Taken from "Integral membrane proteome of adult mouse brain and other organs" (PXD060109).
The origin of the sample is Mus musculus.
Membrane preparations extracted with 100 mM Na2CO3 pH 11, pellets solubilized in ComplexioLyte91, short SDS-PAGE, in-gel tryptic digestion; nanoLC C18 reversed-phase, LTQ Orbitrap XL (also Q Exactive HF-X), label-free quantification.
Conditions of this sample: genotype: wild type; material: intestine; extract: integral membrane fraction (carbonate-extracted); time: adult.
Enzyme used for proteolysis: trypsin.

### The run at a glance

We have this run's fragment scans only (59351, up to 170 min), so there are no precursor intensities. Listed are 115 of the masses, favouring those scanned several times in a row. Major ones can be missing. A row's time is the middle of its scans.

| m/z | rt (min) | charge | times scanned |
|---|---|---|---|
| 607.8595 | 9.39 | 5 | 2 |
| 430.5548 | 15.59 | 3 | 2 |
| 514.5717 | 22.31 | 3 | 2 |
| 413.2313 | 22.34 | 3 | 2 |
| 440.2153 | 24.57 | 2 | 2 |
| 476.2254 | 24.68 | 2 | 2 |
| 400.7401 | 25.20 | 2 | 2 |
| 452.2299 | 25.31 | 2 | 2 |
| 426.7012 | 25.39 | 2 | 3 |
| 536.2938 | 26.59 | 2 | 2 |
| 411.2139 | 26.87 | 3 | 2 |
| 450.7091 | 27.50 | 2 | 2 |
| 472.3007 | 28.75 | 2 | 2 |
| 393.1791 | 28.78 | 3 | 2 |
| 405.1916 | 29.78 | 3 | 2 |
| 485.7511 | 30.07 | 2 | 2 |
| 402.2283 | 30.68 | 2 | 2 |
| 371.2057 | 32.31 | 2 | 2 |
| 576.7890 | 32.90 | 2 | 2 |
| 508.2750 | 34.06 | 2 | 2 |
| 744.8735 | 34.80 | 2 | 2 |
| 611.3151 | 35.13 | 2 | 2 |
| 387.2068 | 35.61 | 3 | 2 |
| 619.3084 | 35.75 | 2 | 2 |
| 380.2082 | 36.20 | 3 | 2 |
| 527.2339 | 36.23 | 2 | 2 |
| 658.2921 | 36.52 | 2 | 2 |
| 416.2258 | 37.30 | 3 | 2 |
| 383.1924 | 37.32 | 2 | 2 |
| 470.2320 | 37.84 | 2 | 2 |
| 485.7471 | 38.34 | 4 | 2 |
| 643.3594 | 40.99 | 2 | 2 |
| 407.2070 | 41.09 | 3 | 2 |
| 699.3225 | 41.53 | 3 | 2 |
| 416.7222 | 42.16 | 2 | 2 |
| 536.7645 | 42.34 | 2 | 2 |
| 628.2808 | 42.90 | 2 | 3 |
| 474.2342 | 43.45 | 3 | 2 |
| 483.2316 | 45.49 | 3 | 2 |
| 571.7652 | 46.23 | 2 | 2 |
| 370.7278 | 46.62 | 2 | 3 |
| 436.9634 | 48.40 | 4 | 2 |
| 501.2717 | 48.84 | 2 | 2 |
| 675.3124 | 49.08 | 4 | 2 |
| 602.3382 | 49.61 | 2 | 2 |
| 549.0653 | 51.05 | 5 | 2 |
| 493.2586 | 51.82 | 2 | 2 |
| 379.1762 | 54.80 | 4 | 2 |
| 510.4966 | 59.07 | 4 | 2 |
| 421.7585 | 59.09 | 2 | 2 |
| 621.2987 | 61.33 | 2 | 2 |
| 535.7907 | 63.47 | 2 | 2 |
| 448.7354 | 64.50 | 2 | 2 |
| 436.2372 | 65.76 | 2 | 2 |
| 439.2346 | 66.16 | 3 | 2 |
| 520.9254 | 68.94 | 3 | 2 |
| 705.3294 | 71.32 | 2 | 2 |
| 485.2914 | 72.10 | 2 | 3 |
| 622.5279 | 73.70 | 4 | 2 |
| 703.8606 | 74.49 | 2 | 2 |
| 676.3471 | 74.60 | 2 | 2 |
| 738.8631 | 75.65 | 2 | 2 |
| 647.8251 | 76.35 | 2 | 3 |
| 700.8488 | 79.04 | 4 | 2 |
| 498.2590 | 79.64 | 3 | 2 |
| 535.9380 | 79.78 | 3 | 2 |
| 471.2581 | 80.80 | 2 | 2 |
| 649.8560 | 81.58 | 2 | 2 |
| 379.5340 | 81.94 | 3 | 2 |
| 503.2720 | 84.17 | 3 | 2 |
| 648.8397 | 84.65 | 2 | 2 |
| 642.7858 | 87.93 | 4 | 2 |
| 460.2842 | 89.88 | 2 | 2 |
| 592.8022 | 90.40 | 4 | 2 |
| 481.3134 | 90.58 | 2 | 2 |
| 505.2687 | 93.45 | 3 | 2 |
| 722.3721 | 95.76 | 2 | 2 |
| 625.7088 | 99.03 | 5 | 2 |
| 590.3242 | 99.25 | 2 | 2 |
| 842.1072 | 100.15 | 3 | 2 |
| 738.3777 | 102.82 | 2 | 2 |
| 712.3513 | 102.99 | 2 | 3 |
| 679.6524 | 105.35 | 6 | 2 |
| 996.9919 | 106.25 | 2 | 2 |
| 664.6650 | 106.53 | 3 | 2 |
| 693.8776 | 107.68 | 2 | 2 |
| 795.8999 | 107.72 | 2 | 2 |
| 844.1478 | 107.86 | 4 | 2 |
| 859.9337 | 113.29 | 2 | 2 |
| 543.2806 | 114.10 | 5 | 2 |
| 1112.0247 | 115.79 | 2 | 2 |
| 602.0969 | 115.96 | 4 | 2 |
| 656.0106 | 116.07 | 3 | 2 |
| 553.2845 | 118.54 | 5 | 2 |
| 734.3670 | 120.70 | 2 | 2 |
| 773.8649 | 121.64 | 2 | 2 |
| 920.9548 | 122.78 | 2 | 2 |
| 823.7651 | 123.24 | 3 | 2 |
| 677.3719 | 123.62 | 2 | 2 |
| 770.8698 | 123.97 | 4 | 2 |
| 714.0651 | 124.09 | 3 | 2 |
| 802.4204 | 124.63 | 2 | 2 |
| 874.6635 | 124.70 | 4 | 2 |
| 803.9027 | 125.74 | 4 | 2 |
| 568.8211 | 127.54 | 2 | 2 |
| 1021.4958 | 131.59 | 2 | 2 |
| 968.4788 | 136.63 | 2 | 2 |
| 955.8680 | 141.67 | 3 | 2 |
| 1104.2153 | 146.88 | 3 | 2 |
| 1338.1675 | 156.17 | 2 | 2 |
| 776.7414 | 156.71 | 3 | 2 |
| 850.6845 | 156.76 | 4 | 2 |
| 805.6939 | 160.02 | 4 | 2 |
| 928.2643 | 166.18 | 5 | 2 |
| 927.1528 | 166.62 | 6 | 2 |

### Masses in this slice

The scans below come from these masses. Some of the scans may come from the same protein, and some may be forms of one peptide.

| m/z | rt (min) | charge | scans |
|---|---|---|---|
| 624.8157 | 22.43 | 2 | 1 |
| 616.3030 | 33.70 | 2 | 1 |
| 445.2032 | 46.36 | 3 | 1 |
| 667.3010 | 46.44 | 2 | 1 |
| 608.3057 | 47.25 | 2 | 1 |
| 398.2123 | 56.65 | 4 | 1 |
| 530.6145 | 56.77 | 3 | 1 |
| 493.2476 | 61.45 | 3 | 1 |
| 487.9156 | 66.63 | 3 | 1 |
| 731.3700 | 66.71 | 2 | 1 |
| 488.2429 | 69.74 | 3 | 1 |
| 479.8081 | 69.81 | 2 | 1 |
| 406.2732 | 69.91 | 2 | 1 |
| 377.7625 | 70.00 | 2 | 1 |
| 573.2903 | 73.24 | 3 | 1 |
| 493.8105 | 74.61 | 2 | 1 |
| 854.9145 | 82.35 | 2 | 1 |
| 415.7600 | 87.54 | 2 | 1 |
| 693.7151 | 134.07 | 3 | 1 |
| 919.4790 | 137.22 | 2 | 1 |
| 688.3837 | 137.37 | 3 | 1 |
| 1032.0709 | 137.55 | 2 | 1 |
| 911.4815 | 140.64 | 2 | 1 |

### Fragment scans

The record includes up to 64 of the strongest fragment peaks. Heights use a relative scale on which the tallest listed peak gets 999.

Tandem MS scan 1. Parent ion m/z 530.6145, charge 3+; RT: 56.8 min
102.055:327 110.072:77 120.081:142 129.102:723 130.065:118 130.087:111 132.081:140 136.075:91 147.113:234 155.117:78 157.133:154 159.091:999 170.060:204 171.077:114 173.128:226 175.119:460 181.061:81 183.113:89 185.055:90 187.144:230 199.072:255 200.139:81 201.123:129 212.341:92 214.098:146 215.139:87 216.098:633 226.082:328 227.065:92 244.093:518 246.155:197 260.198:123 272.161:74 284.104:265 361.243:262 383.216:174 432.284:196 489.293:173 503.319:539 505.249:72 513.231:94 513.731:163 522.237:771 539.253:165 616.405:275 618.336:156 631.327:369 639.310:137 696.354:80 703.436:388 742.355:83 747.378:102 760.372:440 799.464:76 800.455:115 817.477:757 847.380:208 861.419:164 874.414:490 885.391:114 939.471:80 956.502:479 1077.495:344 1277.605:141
Hits:
1) KAISISENEEWKR, 99%
From: Cytochrome P450 3A13 (Cyp3a13, Q64464)
Labelled peaks:
* 175.119 = y(1)
* 489.293 = y(3)
* 618.336 = y(4)
* 747.378 = y(5)
* 861.419 = y(6)
* 1077.495 = y(8)
* 539.253 = y(8)^2
* 1277.605 = y(10)
* 639.310 = y(10)^2
* 200.139 = b(2)
* 183.113 = b(2)-NH3
* 102.055 = Imm-E
* 159.091 = Imm-W
Another precursor seems to contribute: NENSLAATLK (2+, m/z 530.78): y(1) 147.113, b(2) 244.093, y(2) 260.198, y(3) 361.243, y(4) 432.284, y(5) 503.319, y(6) 616.405, y(7) 703.436, y(8) 817.477

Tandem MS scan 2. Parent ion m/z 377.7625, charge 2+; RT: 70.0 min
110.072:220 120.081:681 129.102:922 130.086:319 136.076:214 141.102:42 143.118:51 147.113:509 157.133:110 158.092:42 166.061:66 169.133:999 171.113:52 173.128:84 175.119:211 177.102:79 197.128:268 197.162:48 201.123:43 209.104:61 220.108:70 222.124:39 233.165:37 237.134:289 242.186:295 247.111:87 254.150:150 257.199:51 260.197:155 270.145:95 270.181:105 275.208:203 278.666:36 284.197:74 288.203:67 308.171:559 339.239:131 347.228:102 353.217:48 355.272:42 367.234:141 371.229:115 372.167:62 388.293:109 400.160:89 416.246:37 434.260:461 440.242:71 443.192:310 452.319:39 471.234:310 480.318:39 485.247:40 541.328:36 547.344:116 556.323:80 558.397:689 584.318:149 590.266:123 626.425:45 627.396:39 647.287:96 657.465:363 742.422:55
Hits:
1) PVGILKK, 99%
From: Cytochrome P450 3A13 (Cyp3a13, Q64464)
Labelled peaks:
* 147.113 = y(1)
* 275.208 = y(2)
* 388.293 = y(3)
* 558.397 = y(5)
* 657.465 = y(6)
* 197.128 = b(2)
* 254.150 = b(3)
* 367.234 = b(4)
* 480.318 = b(5)
* 129.102 = y(1)-H2O
* 130.086 = y(1)-NH3
* 257.199 = y(2)-H2O
* 169.133 = a(2)
* 339.239 = a(4)
* 270.181 = int. VGI
* 284.197 = int. GIL
* 355.272 = int. ILK

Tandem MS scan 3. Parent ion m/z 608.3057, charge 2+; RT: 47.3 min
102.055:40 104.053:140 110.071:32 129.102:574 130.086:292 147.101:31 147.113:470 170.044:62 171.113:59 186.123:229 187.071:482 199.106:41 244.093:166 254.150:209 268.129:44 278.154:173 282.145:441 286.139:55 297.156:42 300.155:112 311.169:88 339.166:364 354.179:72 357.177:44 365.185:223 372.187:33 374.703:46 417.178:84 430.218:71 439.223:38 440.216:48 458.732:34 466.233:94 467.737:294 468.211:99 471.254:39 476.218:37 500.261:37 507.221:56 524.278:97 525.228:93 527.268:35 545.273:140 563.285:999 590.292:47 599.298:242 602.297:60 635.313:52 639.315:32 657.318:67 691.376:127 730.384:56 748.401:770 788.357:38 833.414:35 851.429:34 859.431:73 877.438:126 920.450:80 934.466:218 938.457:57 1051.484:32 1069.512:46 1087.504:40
Hits:
1) (pyro)-QGLGEGKPTSMK, 99%
From: Cytochrome P450 3A13 (Cyp3a13, Q64464)
Labelled peaks:
* 147.113 = y(1)
* 278.154 = y(2)
* 365.185 = y(3)
* 466.233 = y(4)
* 563.285 = y(5)
* 691.376 = y(6)
* 748.401 = y(7)
* 374.703 = y(7)^2
* 877.438 = y(8)
* 439.223 = y(8)^2
* 934.466 = y(9)
* 467.737 = y(9)^2
* 524.278 = y(10)^2
* 282.145 = b(3)
* 339.166 = b(4)
* 468.211 = b(5)
* 525.228 = b(6)
* 851.429 = b(9)
* 938.457 = b(10)
* 129.102 = y(1)-H2O
* 130.086 = y(1)-NH3
* 545.273 = y(5)-H2O
* 730.384 = y(7)-H2O
* 859.431 = y(8)-H2O
* 430.218 = y(8)-H2O^2
* 458.732 = y(9)-H2O^2
* 507.221 = b(6)-H2O
* 635.313 = b(7)-H2O
* 833.414 = b(9)-H2O
* 920.450 = b(10)-H2O
* 1051.484 = b(11)-H2O
* 254.150 = a(3)
* 311.169 = a(4)
* 440.216 = a(5)
* 599.298 = p-H2O^2
* 171.113 = int. GL
* 186.123 = int. GK
* 187.071 = int. GE
* 199.106 = int. PT
* 244.093 = int. GEG
* 268.129 = int. PTS-H2O
* 286.139 = int. PTS
* 300.155 = int. LGE
* 357.177 = int. GLGE
* 372.187 = int. GEGK
* 417.178 = int. PTSM
* 102.055 = Imm-E
* 104.053 = Imm-M

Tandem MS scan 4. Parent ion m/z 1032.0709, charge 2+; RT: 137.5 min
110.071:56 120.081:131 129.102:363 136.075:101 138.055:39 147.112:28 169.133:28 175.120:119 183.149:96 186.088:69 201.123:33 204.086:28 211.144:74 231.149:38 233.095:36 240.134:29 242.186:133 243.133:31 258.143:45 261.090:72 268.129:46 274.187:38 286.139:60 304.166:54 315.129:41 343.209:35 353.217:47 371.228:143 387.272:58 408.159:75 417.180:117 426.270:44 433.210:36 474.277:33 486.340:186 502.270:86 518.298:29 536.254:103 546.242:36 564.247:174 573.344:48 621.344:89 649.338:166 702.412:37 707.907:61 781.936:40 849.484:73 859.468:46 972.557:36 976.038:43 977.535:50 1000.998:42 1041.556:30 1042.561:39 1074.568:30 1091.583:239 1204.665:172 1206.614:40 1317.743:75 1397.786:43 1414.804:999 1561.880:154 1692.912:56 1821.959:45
Hits:
1) LKEMFPIINQFTDVLVR, 99%
From: Cytochrome P450 3A13 (Cyp3a13, Q64464)
Labelled peaks:
* 175.120 = y(1)
* 274.187 = y(2)
* 387.272 = y(3)
* 486.340 = y(4)
* 702.412 = y(6)
* 849.484 = y(7)
* 977.535 = y(8)
* 1091.583 = y(9)
* 1204.665 = y(10)
* 1317.743 = y(11)
* 1414.804 = y(12)
* 707.907 = y(12)^2
* 1561.880 = y(13)
* 1692.912 = y(14)
* 1821.959 = y(15)
* 242.186 = b(2)
* 371.228 = b(3)
* 502.270 = b(4)
* 649.338 = b(5)
* 859.468 = b(7)
* 972.557 = b(8)
* 1074.568 = y(9)-NH3
* 1397.786 = y(12)-NH3
* 353.217 = b(3)-H2O
* 474.277 = a(4)
* 621.344 = a(5)
* 183.149 = int. PI-CO
* 211.144 = int. PI
* 233.095 = int. EM-CO
* 240.134 = int. KE-H2O
* 258.143 = int. KE
* 261.090 = int. EM
* 408.159 = int. EMF
* 536.254 = int. KEMF
* 120.081 = Imm-F

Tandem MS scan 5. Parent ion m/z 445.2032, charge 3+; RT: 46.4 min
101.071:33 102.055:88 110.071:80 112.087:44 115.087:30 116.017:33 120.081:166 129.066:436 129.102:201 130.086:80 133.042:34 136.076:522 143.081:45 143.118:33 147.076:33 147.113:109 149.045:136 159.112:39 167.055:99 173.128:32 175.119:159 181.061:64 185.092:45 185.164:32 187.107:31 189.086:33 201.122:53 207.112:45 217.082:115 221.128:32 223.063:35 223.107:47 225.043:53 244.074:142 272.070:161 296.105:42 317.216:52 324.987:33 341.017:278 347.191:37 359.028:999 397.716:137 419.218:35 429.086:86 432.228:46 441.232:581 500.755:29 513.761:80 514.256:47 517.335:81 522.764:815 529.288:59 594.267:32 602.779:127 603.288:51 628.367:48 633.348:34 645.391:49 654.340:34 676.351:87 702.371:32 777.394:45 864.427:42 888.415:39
Hits:
1) EC(cam)YSTFTNRR, 99%
From: Cytochrome P450 3A13 (Cyp3a13, Q64464)
Labelled peaks:
* 175.119 = y(1)
* 347.191 = y(5)^2
* 397.716 = y(6)^2
* 441.232 = y(7)^2
* 522.764 = y(8)^2
* 602.779 = y(9)^2
* 529.288 = y(4)-NH3
* 676.351 = y(5)-NH3
* 777.394 = y(6)-NH3
* 864.427 = y(7)-NH3
* 432.228 = y(7)-H2O^2
* 513.761 = y(8)-H2O^2
* 514.256 = y(8)-NH3^2
* 594.267 = y(9)-NH3^2
* 272.070 = b(2)-H2O
* 102.055 = a(1)
* 189.086 = int. ST
* 112.087 = Imm-R-NH3
* 120.081 = Imm-F
* 133.042 = Imm-C(cam)
* 136.076 = Imm-Y

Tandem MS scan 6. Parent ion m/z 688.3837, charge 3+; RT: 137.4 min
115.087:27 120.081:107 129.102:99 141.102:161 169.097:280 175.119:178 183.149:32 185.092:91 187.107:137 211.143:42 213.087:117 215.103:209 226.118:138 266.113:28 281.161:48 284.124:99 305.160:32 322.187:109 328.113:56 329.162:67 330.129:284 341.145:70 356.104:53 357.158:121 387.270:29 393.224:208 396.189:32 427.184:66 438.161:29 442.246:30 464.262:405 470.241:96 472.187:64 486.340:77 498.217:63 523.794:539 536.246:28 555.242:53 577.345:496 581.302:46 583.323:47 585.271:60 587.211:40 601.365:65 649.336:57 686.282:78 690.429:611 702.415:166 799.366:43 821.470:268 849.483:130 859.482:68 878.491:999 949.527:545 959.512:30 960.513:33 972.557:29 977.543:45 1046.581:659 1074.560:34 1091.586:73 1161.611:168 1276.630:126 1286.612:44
Same neutral mass as scan 4, at another charge and at about the same time. Shared peaks include scan 4's b(8), y(1), y(3), y(4), y(6), y(7), y(8) and y(9).
Hits:
1) LKEMFPIINQFTDVLVR, 90%
From: Cytochrome P450 3A13 (Cyp3a13, Q64464)
Labelled peaks:
* 175.119 = y(1)
* 387.270 = y(3)
* 486.340 = y(4)
* 601.365 = y(5)
* 702.415 = y(6)
* 849.483 = y(7)
* 977.543 = y(8)
* 1091.586 = y(9)
* 649.336 = b(5)
* 859.482 = b(7)
* 972.557 = b(8)
* 960.513 = y(8)-NH3
* 1074.560 = y(9)-NH3
* 120.081 = Imm-F

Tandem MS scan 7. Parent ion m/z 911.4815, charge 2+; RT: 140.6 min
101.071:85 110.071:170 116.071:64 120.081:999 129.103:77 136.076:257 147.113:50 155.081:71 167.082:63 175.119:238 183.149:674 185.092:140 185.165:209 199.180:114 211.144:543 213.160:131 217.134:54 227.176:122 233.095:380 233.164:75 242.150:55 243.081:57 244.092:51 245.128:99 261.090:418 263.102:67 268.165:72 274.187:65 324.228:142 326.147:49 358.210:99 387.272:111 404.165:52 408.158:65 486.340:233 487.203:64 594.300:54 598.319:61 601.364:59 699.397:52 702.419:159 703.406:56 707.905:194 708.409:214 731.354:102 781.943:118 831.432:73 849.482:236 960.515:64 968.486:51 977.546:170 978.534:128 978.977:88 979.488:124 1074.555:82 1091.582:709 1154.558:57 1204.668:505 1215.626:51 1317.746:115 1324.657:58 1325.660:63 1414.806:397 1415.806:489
Against scan 4, the neutral mass is about 241.18 Da lighter. Shared peaks include that scan's y(6), y(7), y(8), y(9), y(10), y(11), y(12) and y(12)^2. Shifted by that mass: scan 4's b(4) to 261.090 (b(2) here), b(5) to 408.158 (b(3) here).
Hits:
1) EMFPIINQFTDVLVR, 99%
From: Cytochrome P450 3A13 (Cyp3a13, Q64464)
Labelled peaks:
* 175.119 = y(1)
* 274.187 = y(2)
* 387.272 = y(3)
* 486.340 = y(4)
* 601.364 = y(5)
* 702.419 = y(6)
* 849.482 = y(7)
* 977.546 = y(8)
* 1091.582 = y(9)
* 1204.668 = y(10)
* 1317.746 = y(11)
* 1414.806 = y(12)
* 707.905 = y(12)^2
* 261.090 = b(2)
* 408.158 = b(3)
* 960.515 = y(8)-NH3
* 1074.555 = y(9)-NH3
* 699.397 = y(12)-NH3^2
* 243.081 = b(2)-H2O
* 487.203 = b(4)-H2O
* 233.095 = a(2)
* 183.149 = int. PI-CO
* 185.165 = int. VL-CO
* 199.180 = int. II-CO
* 211.144 = int. PI
* 213.160 = int. VL
* 217.134 = int. FP-CO
* 227.176 = int. II
* 245.128 = int. FP
* 324.228 = int. PII
* 358.210 = int. FPI
* 101.071 = Imm-Q
* 120.081 = Imm-F
* 708.409 = y(12)^2 iso1
* 1415.806 = y(12) iso1

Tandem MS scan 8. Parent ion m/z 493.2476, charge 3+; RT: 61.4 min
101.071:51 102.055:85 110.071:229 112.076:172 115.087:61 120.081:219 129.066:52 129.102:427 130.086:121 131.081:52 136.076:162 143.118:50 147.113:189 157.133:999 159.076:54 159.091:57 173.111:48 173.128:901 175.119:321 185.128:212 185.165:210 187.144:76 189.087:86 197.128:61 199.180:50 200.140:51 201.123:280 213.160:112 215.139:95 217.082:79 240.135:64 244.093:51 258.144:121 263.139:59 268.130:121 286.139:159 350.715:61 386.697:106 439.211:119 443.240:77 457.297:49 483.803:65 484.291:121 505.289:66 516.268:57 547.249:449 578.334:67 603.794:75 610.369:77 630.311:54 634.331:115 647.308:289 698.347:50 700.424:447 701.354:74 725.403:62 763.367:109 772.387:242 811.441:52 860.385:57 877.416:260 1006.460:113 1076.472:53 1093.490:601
Hits:
1) AISISENEEW(ox)KR, 75%
2) another sequence or form, 25%
From: Cytochrome P450 3A13 (Cyp3a13, Q64464), if the peptide is right
Labelled peaks:
* 175.119 = y(1)
* 505.289 = y(3)
* 634.331 = y(4)
* 763.367 = y(5)
* 877.416 = y(6)
* 439.211 = y(6)^2
* 1006.460 = y(7)
* 1093.490 = y(8)
* 547.249 = y(8)^2
* 603.794 = y(9)^2
* 647.308 = y(10)^2
* 185.128 = b(2)
* 860.385 = y(6)-NH3
* 1076.472 = y(8)-NH3
* 157.133 = a(2)
* 102.055 = Imm-E
* 159.091 = Imm-W

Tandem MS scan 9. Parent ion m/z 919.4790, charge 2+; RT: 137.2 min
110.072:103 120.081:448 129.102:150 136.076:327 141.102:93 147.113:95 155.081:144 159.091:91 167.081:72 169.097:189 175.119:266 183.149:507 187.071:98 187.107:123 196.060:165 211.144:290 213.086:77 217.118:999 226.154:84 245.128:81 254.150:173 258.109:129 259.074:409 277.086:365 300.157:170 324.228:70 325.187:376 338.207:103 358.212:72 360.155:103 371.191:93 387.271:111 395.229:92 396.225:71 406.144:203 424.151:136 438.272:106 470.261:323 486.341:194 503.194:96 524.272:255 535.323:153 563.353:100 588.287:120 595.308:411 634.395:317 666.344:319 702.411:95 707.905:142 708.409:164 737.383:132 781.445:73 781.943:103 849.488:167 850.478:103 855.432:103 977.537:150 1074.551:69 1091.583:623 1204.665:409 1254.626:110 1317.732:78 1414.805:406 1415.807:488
Compared with scan 7, this peptide measures about 16.00 Da heavier. The peaks in common include scan 7's y(4), y(6), y(7), y(8), y(9), y(10), y(12) and y(12)^2. Shifted by that mass: that scan's b(2) to 277.086, b(3) to 424.151.
Hits:
1) EM(ox)FPIINQFTDVLVR, 99%
From: Cytochrome P450 3A13 (Cyp3a13, Q64464)
Labelled peaks:
* 175.119 = y(1)
* 387.271 = y(3)
* 486.341 = y(4)
* 702.411 = y(6)
* 849.488 = y(7)
* 977.537 = y(8)
* 1091.583 = y(9)
* 1204.665 = y(10)
* 1414.805 = y(12)
* 707.905 = y(12)^2
* 781.445 = y(13)^2
* 277.086 = b(2)
* 424.151 = b(3)
* 1074.551 = y(9)-NH3
* 213.086 = b(2)-CH4SO
* 259.074 = b(2)-H2O
* 360.155 = b(3)-CH4SO
* 406.144 = b(3)-H2O
* 503.194 = b(4)-H2O
* 324.228 = int. PII
* 358.212 = int. FPI
* 438.272 = int. PIIN
* 120.081 = Imm-F
* 708.409 = y(12)^2 iso1
* 781.943 = y(13)^2 iso1
* 1415.807 = y(12) iso1

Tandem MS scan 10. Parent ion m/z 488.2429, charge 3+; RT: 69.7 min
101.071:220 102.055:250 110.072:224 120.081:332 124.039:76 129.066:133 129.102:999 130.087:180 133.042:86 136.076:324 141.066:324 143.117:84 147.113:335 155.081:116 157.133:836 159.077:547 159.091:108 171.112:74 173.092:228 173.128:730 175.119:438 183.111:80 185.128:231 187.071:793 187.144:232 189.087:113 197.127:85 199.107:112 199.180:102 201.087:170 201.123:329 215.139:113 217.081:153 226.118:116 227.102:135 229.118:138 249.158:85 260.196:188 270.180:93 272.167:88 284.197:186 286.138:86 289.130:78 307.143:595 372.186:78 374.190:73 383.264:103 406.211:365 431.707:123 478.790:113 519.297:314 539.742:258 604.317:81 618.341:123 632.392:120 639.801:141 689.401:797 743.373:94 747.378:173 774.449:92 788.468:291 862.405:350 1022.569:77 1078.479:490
Against scan 1, the neutral mass is about 127.11 Da lighter. Recurring here: that scan's y(1), y(4) and y(5).
Hits:
1) AISISEN(deam)EEWKR, 99%
From: Cytochrome P450 3A13 (Cyp3a13, Q64464)
Labelled peaks:
* 175.119 = y(1)
* 618.341 = y(4)
* 747.378 = y(5)
* 374.190 = y(5)^2
* 862.405 = y(6)
* 431.707 = y(6)^2
* 1078.479 = y(8)
* 539.742 = y(8)^2
* 639.801 = y(10)^2
* 185.128 = b(2)
* 157.133 = a(2)
* 102.055 = Imm-E
* 159.091 = Imm-W

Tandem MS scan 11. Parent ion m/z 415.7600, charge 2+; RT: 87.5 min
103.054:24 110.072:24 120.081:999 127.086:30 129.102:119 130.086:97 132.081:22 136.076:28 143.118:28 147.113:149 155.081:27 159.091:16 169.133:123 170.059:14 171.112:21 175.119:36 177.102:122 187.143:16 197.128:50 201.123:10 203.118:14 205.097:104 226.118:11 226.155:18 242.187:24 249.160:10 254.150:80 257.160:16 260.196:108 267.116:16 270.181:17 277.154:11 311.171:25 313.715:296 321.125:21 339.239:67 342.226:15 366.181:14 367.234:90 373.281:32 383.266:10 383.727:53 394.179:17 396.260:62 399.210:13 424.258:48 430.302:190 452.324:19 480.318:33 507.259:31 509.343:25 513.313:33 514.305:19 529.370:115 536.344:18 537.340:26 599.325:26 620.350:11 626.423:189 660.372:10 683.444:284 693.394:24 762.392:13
Hits:
1) FGPVGILK, 99%
From: Cytochrome P450 3A13 (Cyp3a13, Q64464)
Labelled peaks:
* 147.113 = y(1)
* 260.196 = y(2)
* 373.281 = y(3)
* 430.302 = y(4)
* 529.370 = y(5)
* 626.423 = y(6)
* 313.715 = y(6)^2
* 683.444 = y(7)
* 342.226 = y(7)^2
* 205.097 = b(2)
* 129.102 = y(1)-H2O
* 130.086 = y(1)-NH3
* 242.187 = y(2)-H2O
* 177.102 = a(2)
* 127.086 = int. GP-CO
* 143.118 = int. GI-CO
* 155.081 = int. GP
* 169.133 = int. PV-CO
* 171.112 = int. GI
* 197.128 = int. PV
* 254.150 = int. GPV
* 270.181 = int. VGI
* 311.171 = int. GPVG
* 367.234 = int. PVGI
* 383.266 = int. VGIL
* 480.318 = int. PVGIL
* 120.081 = Imm-F

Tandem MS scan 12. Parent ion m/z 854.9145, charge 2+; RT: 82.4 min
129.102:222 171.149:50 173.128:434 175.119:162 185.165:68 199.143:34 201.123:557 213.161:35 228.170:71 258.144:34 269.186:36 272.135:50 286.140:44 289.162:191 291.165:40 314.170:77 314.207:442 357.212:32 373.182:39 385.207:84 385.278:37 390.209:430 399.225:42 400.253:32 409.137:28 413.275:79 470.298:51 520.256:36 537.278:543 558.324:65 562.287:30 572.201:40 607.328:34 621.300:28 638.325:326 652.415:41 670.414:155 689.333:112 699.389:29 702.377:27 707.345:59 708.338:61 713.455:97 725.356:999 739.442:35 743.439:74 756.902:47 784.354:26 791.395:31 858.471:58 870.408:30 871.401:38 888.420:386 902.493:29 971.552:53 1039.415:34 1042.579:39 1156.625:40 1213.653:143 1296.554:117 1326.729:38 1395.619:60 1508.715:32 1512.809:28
Hits:
1) TVLVKEC(triox)YSTFTNR, 90%
From: Cytochrome P450 3A13 (Cyp3a13, Q64464)
Labelled peaks:
* 175.119 = y(1)
* 289.162 = y(2)
* 390.209 = y(3)
* 537.278 = y(4)
* 638.325 = y(5)
* 725.356 = y(6)
* 888.420 = y(7)
* 1039.415 = y(8)
* 1296.554 = y(10)
* 1395.619 = y(11)
* 1508.715 = y(12)
* 201.123 = b(2)
* 314.207 = b(3)
* 413.275 = b(4)
* 670.414 = b(6)
* 272.135 = y(2)-NH3
* 373.182 = y(3)-NH3
* 520.256 = y(4)-NH3
* 621.300 = y(5)-NH3
* 707.345 = y(6)-H2O
* 708.338 = y(6)-NH3
* 870.408 = y(7)-H2O
* 871.401 = y(7)-NH3
* 173.128 = a(2)
* 385.278 = a(4)
* 185.165 = int. VL-CO
* 213.161 = int. VL
* 228.170 = int. VK
* 258.144 = int. KE
* 357.212 = int. VKE
* 409.137 = int. KEC(triox)
* 470.298 = int. LVKE
* 572.201 = int. KEC(triox)Y

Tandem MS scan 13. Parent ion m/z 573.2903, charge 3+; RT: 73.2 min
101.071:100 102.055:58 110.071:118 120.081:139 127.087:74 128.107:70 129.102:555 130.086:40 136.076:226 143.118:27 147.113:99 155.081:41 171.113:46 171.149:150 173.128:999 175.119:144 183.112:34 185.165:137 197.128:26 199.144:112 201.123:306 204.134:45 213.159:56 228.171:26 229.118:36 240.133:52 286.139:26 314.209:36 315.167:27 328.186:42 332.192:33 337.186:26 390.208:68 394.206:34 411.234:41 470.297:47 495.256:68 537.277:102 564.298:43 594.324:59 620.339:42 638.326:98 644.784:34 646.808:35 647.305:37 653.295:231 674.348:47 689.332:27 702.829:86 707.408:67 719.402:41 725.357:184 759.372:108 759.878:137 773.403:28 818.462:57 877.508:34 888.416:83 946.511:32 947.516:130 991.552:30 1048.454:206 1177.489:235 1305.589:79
Against scan 12, this peptide measures about 9.03 Da heavier. Shared peaks include that scan's b(2), b(3), y(1), y(3), y(4), y(5), y(6) and y(7). Moved by the same mass: that scan's y(8) to 1048.454, y(10) to 1305.589.
Hits:
1) TVLVKEC(cam)YSTFTNR, 99%
From: Cytochrome P450 3A13 (Cyp3a13, Q64464)
Labelled peaks:
* 175.119 = y(1)
* 390.208 = y(3)
* 537.277 = y(4)
* 638.326 = y(5)
* 725.357 = y(6)
* 888.416 = y(7)
* 1048.454 = y(8)
* 1177.489 = y(9)
* 1305.589 = y(10)
* 653.295 = y(10)^2
* 702.829 = y(11)^2
* 759.372 = y(12)^2
* 201.123 = b(2)
* 314.209 = b(3)
* 644.784 = y(10)-NH3^2
* 183.112 = b(2)-H2O
* 173.128 = a(2)
* 185.165 = int. VL-CO
* 213.159 = int. VL
* 228.171 = int. VK
* 470.297 = int. LVKE
* 102.055 = Imm-E
* 120.081 = Imm-F
* 136.076 = Imm-Y
* 759.878 = y(12)^2 iso1

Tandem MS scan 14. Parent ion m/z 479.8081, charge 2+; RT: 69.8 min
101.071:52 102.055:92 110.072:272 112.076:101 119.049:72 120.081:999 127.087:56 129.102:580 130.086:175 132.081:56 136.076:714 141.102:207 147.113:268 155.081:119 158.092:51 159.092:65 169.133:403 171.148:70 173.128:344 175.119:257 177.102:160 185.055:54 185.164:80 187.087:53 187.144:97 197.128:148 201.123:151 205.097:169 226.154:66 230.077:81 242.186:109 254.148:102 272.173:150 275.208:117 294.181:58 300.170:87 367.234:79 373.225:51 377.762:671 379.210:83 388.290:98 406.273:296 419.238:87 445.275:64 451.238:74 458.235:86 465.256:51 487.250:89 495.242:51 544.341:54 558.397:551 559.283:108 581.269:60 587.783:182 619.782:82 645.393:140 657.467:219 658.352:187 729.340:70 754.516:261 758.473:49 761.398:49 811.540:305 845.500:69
Against scan 11, the neutral mass is about 128.10 Da heavier. The peaks in common include scan 11's b(2) and y(1). Shifted by that mass, divided by the ion's charge: scan 11's y(2) to 388.290 (y(3) here), y(4) to 558.397 (y(5) here), y(5) to 657.467 (y(6) here), y(6) to 754.516 (y(7) here), y(6)^2 to 377.762 (y(7)^2 here).
Hits:
1) FGPVGILKK, 99%
From: Cytochrome P450 3A13 (Cyp3a13, Q64464)
Labelled peaks:
* 147.113 = y(1)
* 275.208 = y(2)
* 388.290 = y(3)
* 558.397 = y(5)
* 657.467 = y(6)
* 754.516 = y(7)
* 377.762 = y(7)^2
* 811.540 = y(8)
* 406.273 = y(8)^2
* 205.097 = b(2)
* 458.235 = b(5)
* 129.102 = y(1)-H2O
* 130.086 = y(1)-NH3
* 187.087 = b(2)-H2O
* 177.102 = a(2)
* 127.087 = int. GP-CO
* 155.081 = int. GP
* 169.133 = int. PV-CO
* 197.128 = int. PV
* 242.186 = int. LK
* 254.148 = int. GPV
* 367.234 = int. PVGI
* 120.081 = Imm-F

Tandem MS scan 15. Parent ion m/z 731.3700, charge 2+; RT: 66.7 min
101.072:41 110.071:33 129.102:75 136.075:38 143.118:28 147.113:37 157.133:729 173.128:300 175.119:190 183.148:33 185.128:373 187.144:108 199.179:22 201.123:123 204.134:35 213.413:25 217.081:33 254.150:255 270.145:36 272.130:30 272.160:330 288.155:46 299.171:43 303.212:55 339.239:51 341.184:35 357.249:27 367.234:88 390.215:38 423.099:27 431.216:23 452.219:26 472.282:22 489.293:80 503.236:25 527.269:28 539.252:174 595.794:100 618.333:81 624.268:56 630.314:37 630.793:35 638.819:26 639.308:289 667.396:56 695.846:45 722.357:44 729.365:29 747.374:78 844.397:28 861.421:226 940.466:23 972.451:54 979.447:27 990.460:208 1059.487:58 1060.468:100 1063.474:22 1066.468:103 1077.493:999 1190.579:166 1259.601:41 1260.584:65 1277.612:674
Relative to scan 10, this peptide measures about 0.98 Da lighter. The peaks in common include that scan's b(2), y(1), y(4) and y(5). Moved by the same mass, divided by the ion's charge: scan 10's y(6) to 861.421, y(6)^2 to 431.216, y(8) to 1077.493, y(8)^2 to 539.252, y(10)^2 to 639.308.
Hits:
1) AISISENEEWKR, 99%
From: Cytochrome P450 3A13 (Cyp3a13, Q64464)
Labelled peaks:
* 175.119 = y(1)
* 303.212 = y(2)
* 489.293 = y(3)
* 618.333 = y(4)
* 747.374 = y(5)
* 861.421 = y(6)
* 431.216 = y(6)^2
* 990.460 = y(7)
* 1077.493 = y(8)
* 539.252 = y(8)^2
* 1190.579 = y(9)
* 595.794 = y(9)^2
* 1277.612 = y(10)
* 639.308 = y(10)^2
* 695.846 = y(11)^2
* 185.128 = b(2)
* 272.160 = b(3)
* 844.397 = b(8)
* 729.365 = y(5)-H2O
* 972.451 = y(7)-H2O
* 1059.487 = y(8)-H2O
* 1060.468 = y(8)-NH3
* 1259.601 = y(10)-H2O
* 1260.584 = y(10)-NH3
* 630.793 = y(10)-NH3^2
* 254.150 = b(3)-H2O
* 367.234 = b(4)-H2O
* 157.133 = a(2)
* 722.357 = p-H2O^2
* 173.128 = int. IS-CO
* 201.123 = int. IS
* 217.081 = int. SE
* 270.145 = int. SIS-H2O
* 288.155 = int. SIS

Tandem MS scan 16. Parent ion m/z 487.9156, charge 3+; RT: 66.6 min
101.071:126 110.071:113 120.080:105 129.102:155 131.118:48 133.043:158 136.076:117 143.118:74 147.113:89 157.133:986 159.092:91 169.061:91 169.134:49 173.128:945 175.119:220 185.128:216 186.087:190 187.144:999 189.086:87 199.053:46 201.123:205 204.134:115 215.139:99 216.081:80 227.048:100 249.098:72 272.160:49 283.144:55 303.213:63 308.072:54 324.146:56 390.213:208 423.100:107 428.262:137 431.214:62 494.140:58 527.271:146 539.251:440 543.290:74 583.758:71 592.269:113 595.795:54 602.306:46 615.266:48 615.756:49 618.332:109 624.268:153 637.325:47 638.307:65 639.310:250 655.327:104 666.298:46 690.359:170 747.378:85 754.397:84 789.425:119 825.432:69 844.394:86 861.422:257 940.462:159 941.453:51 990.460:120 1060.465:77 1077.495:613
Same neutral mass as scan 15, at another charge and at about the same time. Shared peaks include scan 15's y(5), y(6), y(6)^2, y(7), y(8), y(8)^2, y(9)^2 and y(10)^2.
Hits:
1) AISISENEEWKR, 99%
From: Cytochrome P450 3A13 (Cyp3a13, Q64464)
Labelled peaks:
* 175.119 = y(1)
* 303.213 = y(2)
* 618.332 = y(4)
* 747.378 = y(5)
* 861.422 = y(6)
* 431.214 = y(6)^2
* 990.460 = y(7)
* 1077.495 = y(8)
* 539.251 = y(8)^2
* 595.795 = y(9)^2
* 639.310 = y(10)^2
* 185.128 = b(2)
* 272.160 = b(3)
* 1060.465 = y(8)-NH3
* 157.133 = a(2)
* 159.092 = Imm-W
Another precursor seems to contribute: TLC(cam)M(ox)DAVQHWGK (3+, m/z 487.89): y(1) 147.113, y(2) 204.134, b(2) 215.139, y(3) 390.213, y(4) 527.271, y(5) 655.327, y(6) 754.397, y(7) 825.432, y(8) 940.462

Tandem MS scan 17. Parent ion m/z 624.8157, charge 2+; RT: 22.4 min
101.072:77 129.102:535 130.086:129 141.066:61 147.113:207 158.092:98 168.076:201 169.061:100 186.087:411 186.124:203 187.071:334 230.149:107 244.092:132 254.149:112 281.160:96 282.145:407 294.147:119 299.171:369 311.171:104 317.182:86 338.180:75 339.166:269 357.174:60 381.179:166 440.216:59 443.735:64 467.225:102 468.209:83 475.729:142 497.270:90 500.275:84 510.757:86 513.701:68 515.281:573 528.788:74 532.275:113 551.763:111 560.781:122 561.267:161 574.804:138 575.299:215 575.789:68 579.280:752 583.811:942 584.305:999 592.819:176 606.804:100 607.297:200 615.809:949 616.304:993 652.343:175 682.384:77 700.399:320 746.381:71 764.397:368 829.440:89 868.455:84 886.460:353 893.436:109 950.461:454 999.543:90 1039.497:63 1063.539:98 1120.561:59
Hits:
1) QGLGEGKPTSM(ox)K, 99%
From: Cytochrome P450 3A13 (Cyp3a13, Q64464)
Labelled peaks:
* 147.113 = y(1)
* 294.147 = y(2)
* 381.179 = y(3)
* 579.280 = y(5)
* 764.397 = y(7)
* 893.436 = y(8)
* 950.461 = y(9)
* 475.729 = y(9)^2
* 1063.539 = y(10)
* 532.275 = y(10)^2
* 1120.561 = y(11)
* 560.781 = y(11)^2
* 186.087 = b(2)
* 299.171 = b(3)
* 868.455 = b(9)
* 551.763 = b(11)^2
* 129.102 = y(1)-H2O
* 130.086 = y(1)-NH3
* 230.149 = y(2)-CH4SO
* 317.182 = y(3)-CH4SO
* 515.281 = y(5)-CH4SO
* 561.267 = y(5)-H2O
* 700.399 = y(7)-CH4SO
* 746.381 = y(7)-H2O
* 829.440 = y(8)-CH4SO
* 886.460 = y(9)-CH4SO
* 443.735 = y(9)-CH4SO^2
* 999.543 = y(10)-CH4SO
* 500.275 = y(10)-CH4SO^2
* 528.788 = y(11)-CH4SO^2
* 168.076 = b(2)-H2O
* 169.061 = b(2)-NH3
* 281.160 = b(3)-H2O
* 282.145 = b(3)-NH3
* 338.180 = b(4)-H2O
* 339.166 = b(4)-NH3
* 467.225 = b(5)-H2O
* 468.209 = b(5)-NH3
* 652.343 = b(7)-H2O
* 101.072 = a(1)
* 158.092 = a(2)
* 592.819 = p-CH4SO^2
* 615.809 = p-H2O^2
* 616.304 = p-NH3^2
* 186.124 = int. GK
* 187.071 = int. GE
* 244.092 = int. GEG
* 357.174 = int. GLGE

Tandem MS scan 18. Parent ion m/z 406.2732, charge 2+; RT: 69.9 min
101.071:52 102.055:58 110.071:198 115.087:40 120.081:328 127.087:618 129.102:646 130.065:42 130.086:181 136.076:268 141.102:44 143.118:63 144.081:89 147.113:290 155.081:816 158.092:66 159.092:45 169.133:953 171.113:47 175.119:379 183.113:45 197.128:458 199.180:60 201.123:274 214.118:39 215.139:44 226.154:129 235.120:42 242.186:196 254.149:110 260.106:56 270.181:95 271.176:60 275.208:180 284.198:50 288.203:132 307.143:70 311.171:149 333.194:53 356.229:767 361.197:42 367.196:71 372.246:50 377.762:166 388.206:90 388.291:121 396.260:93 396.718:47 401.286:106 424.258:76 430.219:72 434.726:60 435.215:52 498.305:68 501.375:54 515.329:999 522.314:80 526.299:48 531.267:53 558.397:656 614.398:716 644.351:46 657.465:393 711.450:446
Against scan 2, the neutral mass is about 57.02 Da heavier. Recurring here: that scan's y(1), y(2), y(3), y(5) and y(6). Moved by the same mass: scan 2's b(2) to 254.149 (b(3) here), b(3) to 311.171 (b(4) here), b(4) to 424.258 (b(5) here).
Hits:
1) GPVGILKK, 99%
From: Cytochrome P450 3A13 (Cyp3a13, Q64464)
Labelled peaks:
* 147.113 = y(1)
* 275.208 = y(2)
* 388.291 = y(3)
* 501.375 = y(4)
* 558.397 = y(5)
* 657.465 = y(6)
* 377.762 = y(7)^2
* 155.081 = b(2)
* 254.149 = b(3)
* 311.171 = b(4)
* 424.258 = b(5)
* 129.102 = y(1)-H2O
* 130.086 = y(1)-NH3
* 127.087 = a(2)
* 226.154 = a(3)
* 396.260 = a(5)
* 270.181 = int. VGI
* 284.198 = int. GIL

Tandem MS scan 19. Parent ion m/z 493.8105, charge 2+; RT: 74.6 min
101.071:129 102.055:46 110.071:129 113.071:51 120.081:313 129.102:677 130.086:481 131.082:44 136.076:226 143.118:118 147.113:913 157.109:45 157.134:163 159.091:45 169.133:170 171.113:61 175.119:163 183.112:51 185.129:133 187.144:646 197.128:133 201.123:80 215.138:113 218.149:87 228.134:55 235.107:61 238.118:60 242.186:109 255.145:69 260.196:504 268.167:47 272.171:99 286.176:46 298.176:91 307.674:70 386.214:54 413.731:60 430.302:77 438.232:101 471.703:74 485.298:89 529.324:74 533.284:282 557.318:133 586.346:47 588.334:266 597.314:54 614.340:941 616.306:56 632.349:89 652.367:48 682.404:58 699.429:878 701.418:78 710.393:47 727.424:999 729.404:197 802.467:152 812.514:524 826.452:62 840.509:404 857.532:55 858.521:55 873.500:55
Compared with scan 11, this peptide measures about 156.10 Da heavier. Recurring here: that scan's y(1), y(2) and y(4).
Hits:
1) RFGPVGILK, 99%
From: Cytochrome P450 3A13 (Cyp3a13, Q64464)
Labelled peaks:
* 147.113 = y(1)
* 260.196 = y(2)
* 430.302 = y(4)
* 557.318 = b(5)
* 614.340 = b(6)
* 307.674 = b(6)^2
* 727.424 = b(7)
* 840.509 = b(8)
* 129.102 = y(1)-H2O
* 130.086 = y(1)-NH3
* 242.186 = y(2)-H2O
* 597.314 = b(6)-NH3
* 710.393 = b(7)-NH3
* 529.324 = a(5)
* 586.346 = a(6)
* 699.429 = a(7)
* 812.514 = a(8)
* 485.298 = p-NH3^2
* 143.118 = int. GI-CO
* 169.133 = int. PV-CO
* 171.113 = int. GI
* 197.128 = int. PV
* 120.081 = Imm-F

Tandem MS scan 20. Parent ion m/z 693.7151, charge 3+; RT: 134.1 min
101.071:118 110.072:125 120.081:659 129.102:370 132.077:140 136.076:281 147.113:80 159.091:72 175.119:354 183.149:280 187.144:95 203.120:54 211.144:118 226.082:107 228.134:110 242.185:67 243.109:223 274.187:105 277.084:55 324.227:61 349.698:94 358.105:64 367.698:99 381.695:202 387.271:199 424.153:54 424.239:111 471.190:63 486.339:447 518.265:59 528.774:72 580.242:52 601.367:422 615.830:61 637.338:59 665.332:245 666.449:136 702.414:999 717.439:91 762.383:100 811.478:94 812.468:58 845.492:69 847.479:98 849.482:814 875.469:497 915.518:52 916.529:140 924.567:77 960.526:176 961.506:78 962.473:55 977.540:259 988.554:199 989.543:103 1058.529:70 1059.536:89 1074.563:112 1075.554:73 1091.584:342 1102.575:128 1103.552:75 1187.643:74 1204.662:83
Against scan 6, the neutral mass is about 15.99 Da heavier. Shared peaks include scan 6's y(1), y(3), y(4), y(5), y(6), y(7), y(8) and y(9). Shifted by that mass: that scan's b(5) to 665.332, b(7) to 875.469, b(8) to 988.554.
Hits:
1) LKEM(ox)FPIINQFTDVLVR, 99%
From: Cytochrome P450 3A13 (Cyp3a13, Q64464)
Labelled peaks:
* 175.119 = y(1)
* 274.187 = y(2)
* 387.271 = y(3)
* 486.339 = y(4)
* 601.367 = y(5)
* 702.414 = y(6)
* 849.482 = y(7)
* 977.540 = y(8)
* 1091.584 = y(9)
* 1204.662 = y(10)
* 242.185 = b(2)
* 518.265 = b(4)
* 665.332 = b(5)
* 762.383 = b(6)
* 381.695 = b(6)^2
* 875.469 = b(7)
* 988.554 = b(8)
* 615.830 = b(10)^2
* 1074.563 = y(9)-NH3
* 1187.643 = y(10)-NH3
* 637.338 = a(5)
* 847.479 = a(7)
* 183.149 = int. PI-CO
* 211.144 = int. PI
* 228.134 = int. IN
* 243.109 = int. NQ
* 277.084 = int. EM(ox)
* 324.227 = int. PII
* 424.153 = int. EM(ox)F
* 101.071 = Imm-Q
* 120.081 = Imm-F

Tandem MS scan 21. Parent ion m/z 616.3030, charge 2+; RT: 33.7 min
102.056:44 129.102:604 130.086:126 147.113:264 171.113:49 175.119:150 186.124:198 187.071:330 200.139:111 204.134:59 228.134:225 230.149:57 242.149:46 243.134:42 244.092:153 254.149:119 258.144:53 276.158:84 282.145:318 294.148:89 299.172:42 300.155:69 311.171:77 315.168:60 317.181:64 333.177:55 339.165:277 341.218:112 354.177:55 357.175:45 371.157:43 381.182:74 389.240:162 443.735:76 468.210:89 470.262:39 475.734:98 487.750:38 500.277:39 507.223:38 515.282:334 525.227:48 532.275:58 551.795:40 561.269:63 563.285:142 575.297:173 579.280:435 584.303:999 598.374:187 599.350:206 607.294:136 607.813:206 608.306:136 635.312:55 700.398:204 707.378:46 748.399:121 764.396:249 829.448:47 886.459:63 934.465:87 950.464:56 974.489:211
Against scan 3, the neutral mass is about 15.99 Da heavier. Shared peaks include that scan's b(3), b(4), b(5), b(6) and y(1). Shifted by that mass: that scan's y(2) to 294.148, y(3) to 381.182, y(5) to 579.280, y(6) to 707.378, y(7) to 764.396.
Hits:
1) (pyro)-QGLGEGKPTSM(ox)K, 99%
From: Cytochrome P450 3A13 (Cyp3a13, Q64464)
Labelled peaks:
* 147.113 = y(1)
* 294.148 = y(2)
* 381.182 = y(3)
* 579.280 = y(5)
* 707.378 = y(6)
* 764.396 = y(7)
* 950.464 = y(9)
* 475.734 = y(9)^2
* 532.275 = y(10)^2
* 282.145 = b(3)
* 339.165 = b(4)
* 468.210 = b(5)
* 525.227 = b(6)
* 129.102 = y(1)-H2O
* 130.086 = y(1)-NH3
* 230.149 = y(2)-CH4SO
* 317.181 = y(3)-CH4SO
* 515.282 = y(5)-CH4SO
* 561.269 = y(5)-H2O
* 700.398 = y(7)-CH4SO
* 886.459 = y(9)-CH4SO
* 443.735 = y(9)-CH4SO^2
* 500.277 = y(10)-CH4SO^2
* 507.223 = b(6)-H2O
* 635.312 = b(7)-H2O
* 254.149 = a(3)
* 311.171 = a(4)
* 584.303 = p-CH4SO^2
* 607.294 = p-H2O^2
* 228.134 = int. GLG
* 244.092 = int. GEG
* 300.155 = int. LGE
* 315.168 = int. EGK
* 357.175 = int. GLGE
* 102.056 = Imm-E

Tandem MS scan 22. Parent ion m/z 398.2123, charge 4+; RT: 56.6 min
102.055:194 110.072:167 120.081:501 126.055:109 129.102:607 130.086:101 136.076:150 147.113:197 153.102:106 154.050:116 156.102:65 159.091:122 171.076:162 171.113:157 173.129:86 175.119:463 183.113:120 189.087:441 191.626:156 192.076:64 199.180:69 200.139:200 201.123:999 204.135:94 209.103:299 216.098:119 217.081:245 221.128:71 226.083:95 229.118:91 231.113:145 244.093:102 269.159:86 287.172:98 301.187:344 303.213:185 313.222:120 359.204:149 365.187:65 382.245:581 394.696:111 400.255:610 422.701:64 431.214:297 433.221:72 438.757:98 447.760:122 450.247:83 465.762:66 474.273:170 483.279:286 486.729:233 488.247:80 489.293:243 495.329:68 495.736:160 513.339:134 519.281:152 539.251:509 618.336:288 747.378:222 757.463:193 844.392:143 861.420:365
Same neutral mass as scan 1, at another charge and at about the same time. Recurring here: scan 1's b(2), y(1), y(3), y(4), y(5), y(6) and y(8)^2.
Hits:
1) KAISISENEEWKR, 99%
From: Cytochrome P450 3A13 (Cyp3a13, Q64464)
Labelled peaks:
* 175.119 = y(1)
* 303.213 = y(2)
* 489.293 = y(3)
* 618.336 = y(4)
* 747.378 = y(5)
* 861.420 = y(6)
* 431.214 = y(6)^2
* 495.736 = y(7)^2
* 539.251 = y(8)^2
* 200.139 = b(2)
* 313.222 = b(3)
* 400.255 = b(4)
* 513.339 = b(5)
* 365.187 = y(5)-H2O^2
* 844.392 = y(6)-NH3
* 422.701 = y(6)-NH3^2
* 486.729 = y(7)-H2O^2
* 183.113 = b(2)-NH3
* 382.245 = b(4)-H2O
* 191.626 = b(4)-H2O^2
* 495.329 = b(5)-H2O
* 173.129 = int. IS-CO
* 189.087 = int. SE-CO
* 201.123 = int. IS
* 216.098 = int. EN-CO
* 217.081 = int. SE
* 226.083 = int. EN-H2O
* 244.093 = int. EN
* 102.055 = Imm-E
* 159.091 = Imm-W

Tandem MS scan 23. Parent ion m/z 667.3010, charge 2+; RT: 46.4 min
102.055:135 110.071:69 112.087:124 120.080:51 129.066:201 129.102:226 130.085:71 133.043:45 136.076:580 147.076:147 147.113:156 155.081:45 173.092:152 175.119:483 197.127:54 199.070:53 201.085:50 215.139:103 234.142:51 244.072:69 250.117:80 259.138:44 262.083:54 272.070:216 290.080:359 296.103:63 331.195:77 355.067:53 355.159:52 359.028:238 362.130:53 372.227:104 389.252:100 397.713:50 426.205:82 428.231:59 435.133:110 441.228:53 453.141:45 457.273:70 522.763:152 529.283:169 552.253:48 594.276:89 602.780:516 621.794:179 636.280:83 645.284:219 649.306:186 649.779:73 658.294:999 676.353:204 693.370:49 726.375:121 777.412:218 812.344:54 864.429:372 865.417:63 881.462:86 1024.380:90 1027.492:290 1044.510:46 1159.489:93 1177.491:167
Same neutral mass as scan 5, in a different charge state and at about the same time. The peaks in common include scan 5's y(1), y(6)^2, y(7)^2, y(8)^2 and y(9)^2.
Hits:
1) EC(cam)YSTFTNRR, 99%
From: Cytochrome P450 3A13 (Cyp3a13, Q64464)
Labelled peaks:
* 175.119 = y(1)
* 693.370 = y(5)
* 397.713 = y(6)^2
* 881.462 = y(7)
* 441.228 = y(7)^2
* 1044.510 = y(8)
* 522.763 = y(8)^2
* 602.780 = y(9)^2
* 290.080 = b(2)
* 453.141 = b(3)
* 1159.489 = b(9)
* 428.231 = y(3)-NH3
* 529.283 = y(4)-NH3
* 676.353 = y(5)-NH3
* 777.412 = y(6)-NH3
* 864.429 = y(7)-NH3
* 1027.492 = y(8)-NH3
* 594.276 = y(9)-NH3^2
* 272.070 = b(2)-H2O
* 435.133 = b(3)-H2O
* 102.055 = a(1)
* 262.083 = a(2)
* 658.294 = p-H2O^2
* 112.087 = Imm-R-NH3
* 120.080 = Imm-F
* 133.043 = Imm-C(cam)
* 136.076 = Imm-Y

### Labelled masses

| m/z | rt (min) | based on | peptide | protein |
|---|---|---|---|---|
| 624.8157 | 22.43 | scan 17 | QGLGEGKPTSM(ox)K | Cyp3a13 |
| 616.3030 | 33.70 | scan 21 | (pyro)-QGLGEGKPTSM(ox)K | Cyp3a13 |
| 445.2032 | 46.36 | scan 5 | EC(cam)YSTFTNRR | Cyp3a13 |
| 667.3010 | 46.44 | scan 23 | EC(cam)YSTFTNRR | Cyp3a13 |
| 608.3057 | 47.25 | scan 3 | (pyro)-QGLGEGKPTSMK | Cyp3a13 |
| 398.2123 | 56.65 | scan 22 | KAISISENEEWKR | Cyp3a13 |
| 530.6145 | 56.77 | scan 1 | KAISISENEEWKR | Cyp3a13 |
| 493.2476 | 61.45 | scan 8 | AISISENEEW(ox)KR (uncertain) | Cyp3a13, if the peptide is right |
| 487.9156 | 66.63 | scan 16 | AISISENEEWKR | Cyp3a13 |
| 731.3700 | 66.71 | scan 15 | AISISENEEWKR | Cyp3a13 |
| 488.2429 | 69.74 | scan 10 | AISISEN(deam)EEWKR | Cyp3a13 |
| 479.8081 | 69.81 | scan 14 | FGPVGILKK | Cyp3a13 |
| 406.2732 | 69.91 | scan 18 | GPVGILKK | Cyp3a13 |
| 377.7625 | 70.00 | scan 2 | PVGILKK | Cyp3a13 |
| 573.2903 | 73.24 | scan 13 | TVLVKEC(cam)YSTFTNR | Cyp3a13 |
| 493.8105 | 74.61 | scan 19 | RFGPVGILK | Cyp3a13 |
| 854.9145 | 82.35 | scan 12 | TVLVKEC(triox)YSTFTNR | Cyp3a13 |
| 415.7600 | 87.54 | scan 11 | FGPVGILK | Cyp3a13 |
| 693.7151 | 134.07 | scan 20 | LKEM(ox)FPIINQFTDVLVR | Cyp3a13 |
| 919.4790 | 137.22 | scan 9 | EM(ox)FPIINQFTDVLVR | Cyp3a13 |
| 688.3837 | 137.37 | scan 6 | LKEMFPIINQFTDVLVR | Cyp3a13 |
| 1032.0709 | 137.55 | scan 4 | LKEMFPIINQFTDVLVR | Cyp3a13 |
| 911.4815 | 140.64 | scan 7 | EMFPIINQFTDVLVR | Cyp3a13 |

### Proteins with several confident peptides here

- Scans 1, 2, 3, 4, 5, 6, 7, 9, 10, 11, 12, 13, 14, 15, 16, 17, 18, 19, 20, 21, 22 and 23: 12 peptides of Cytochrome P450 3A13 (Cyp3a13, Q64464). These scans cover residues 92-128, 142-158 and 162-173 of its 503 residues. Scan 8 may belong here too.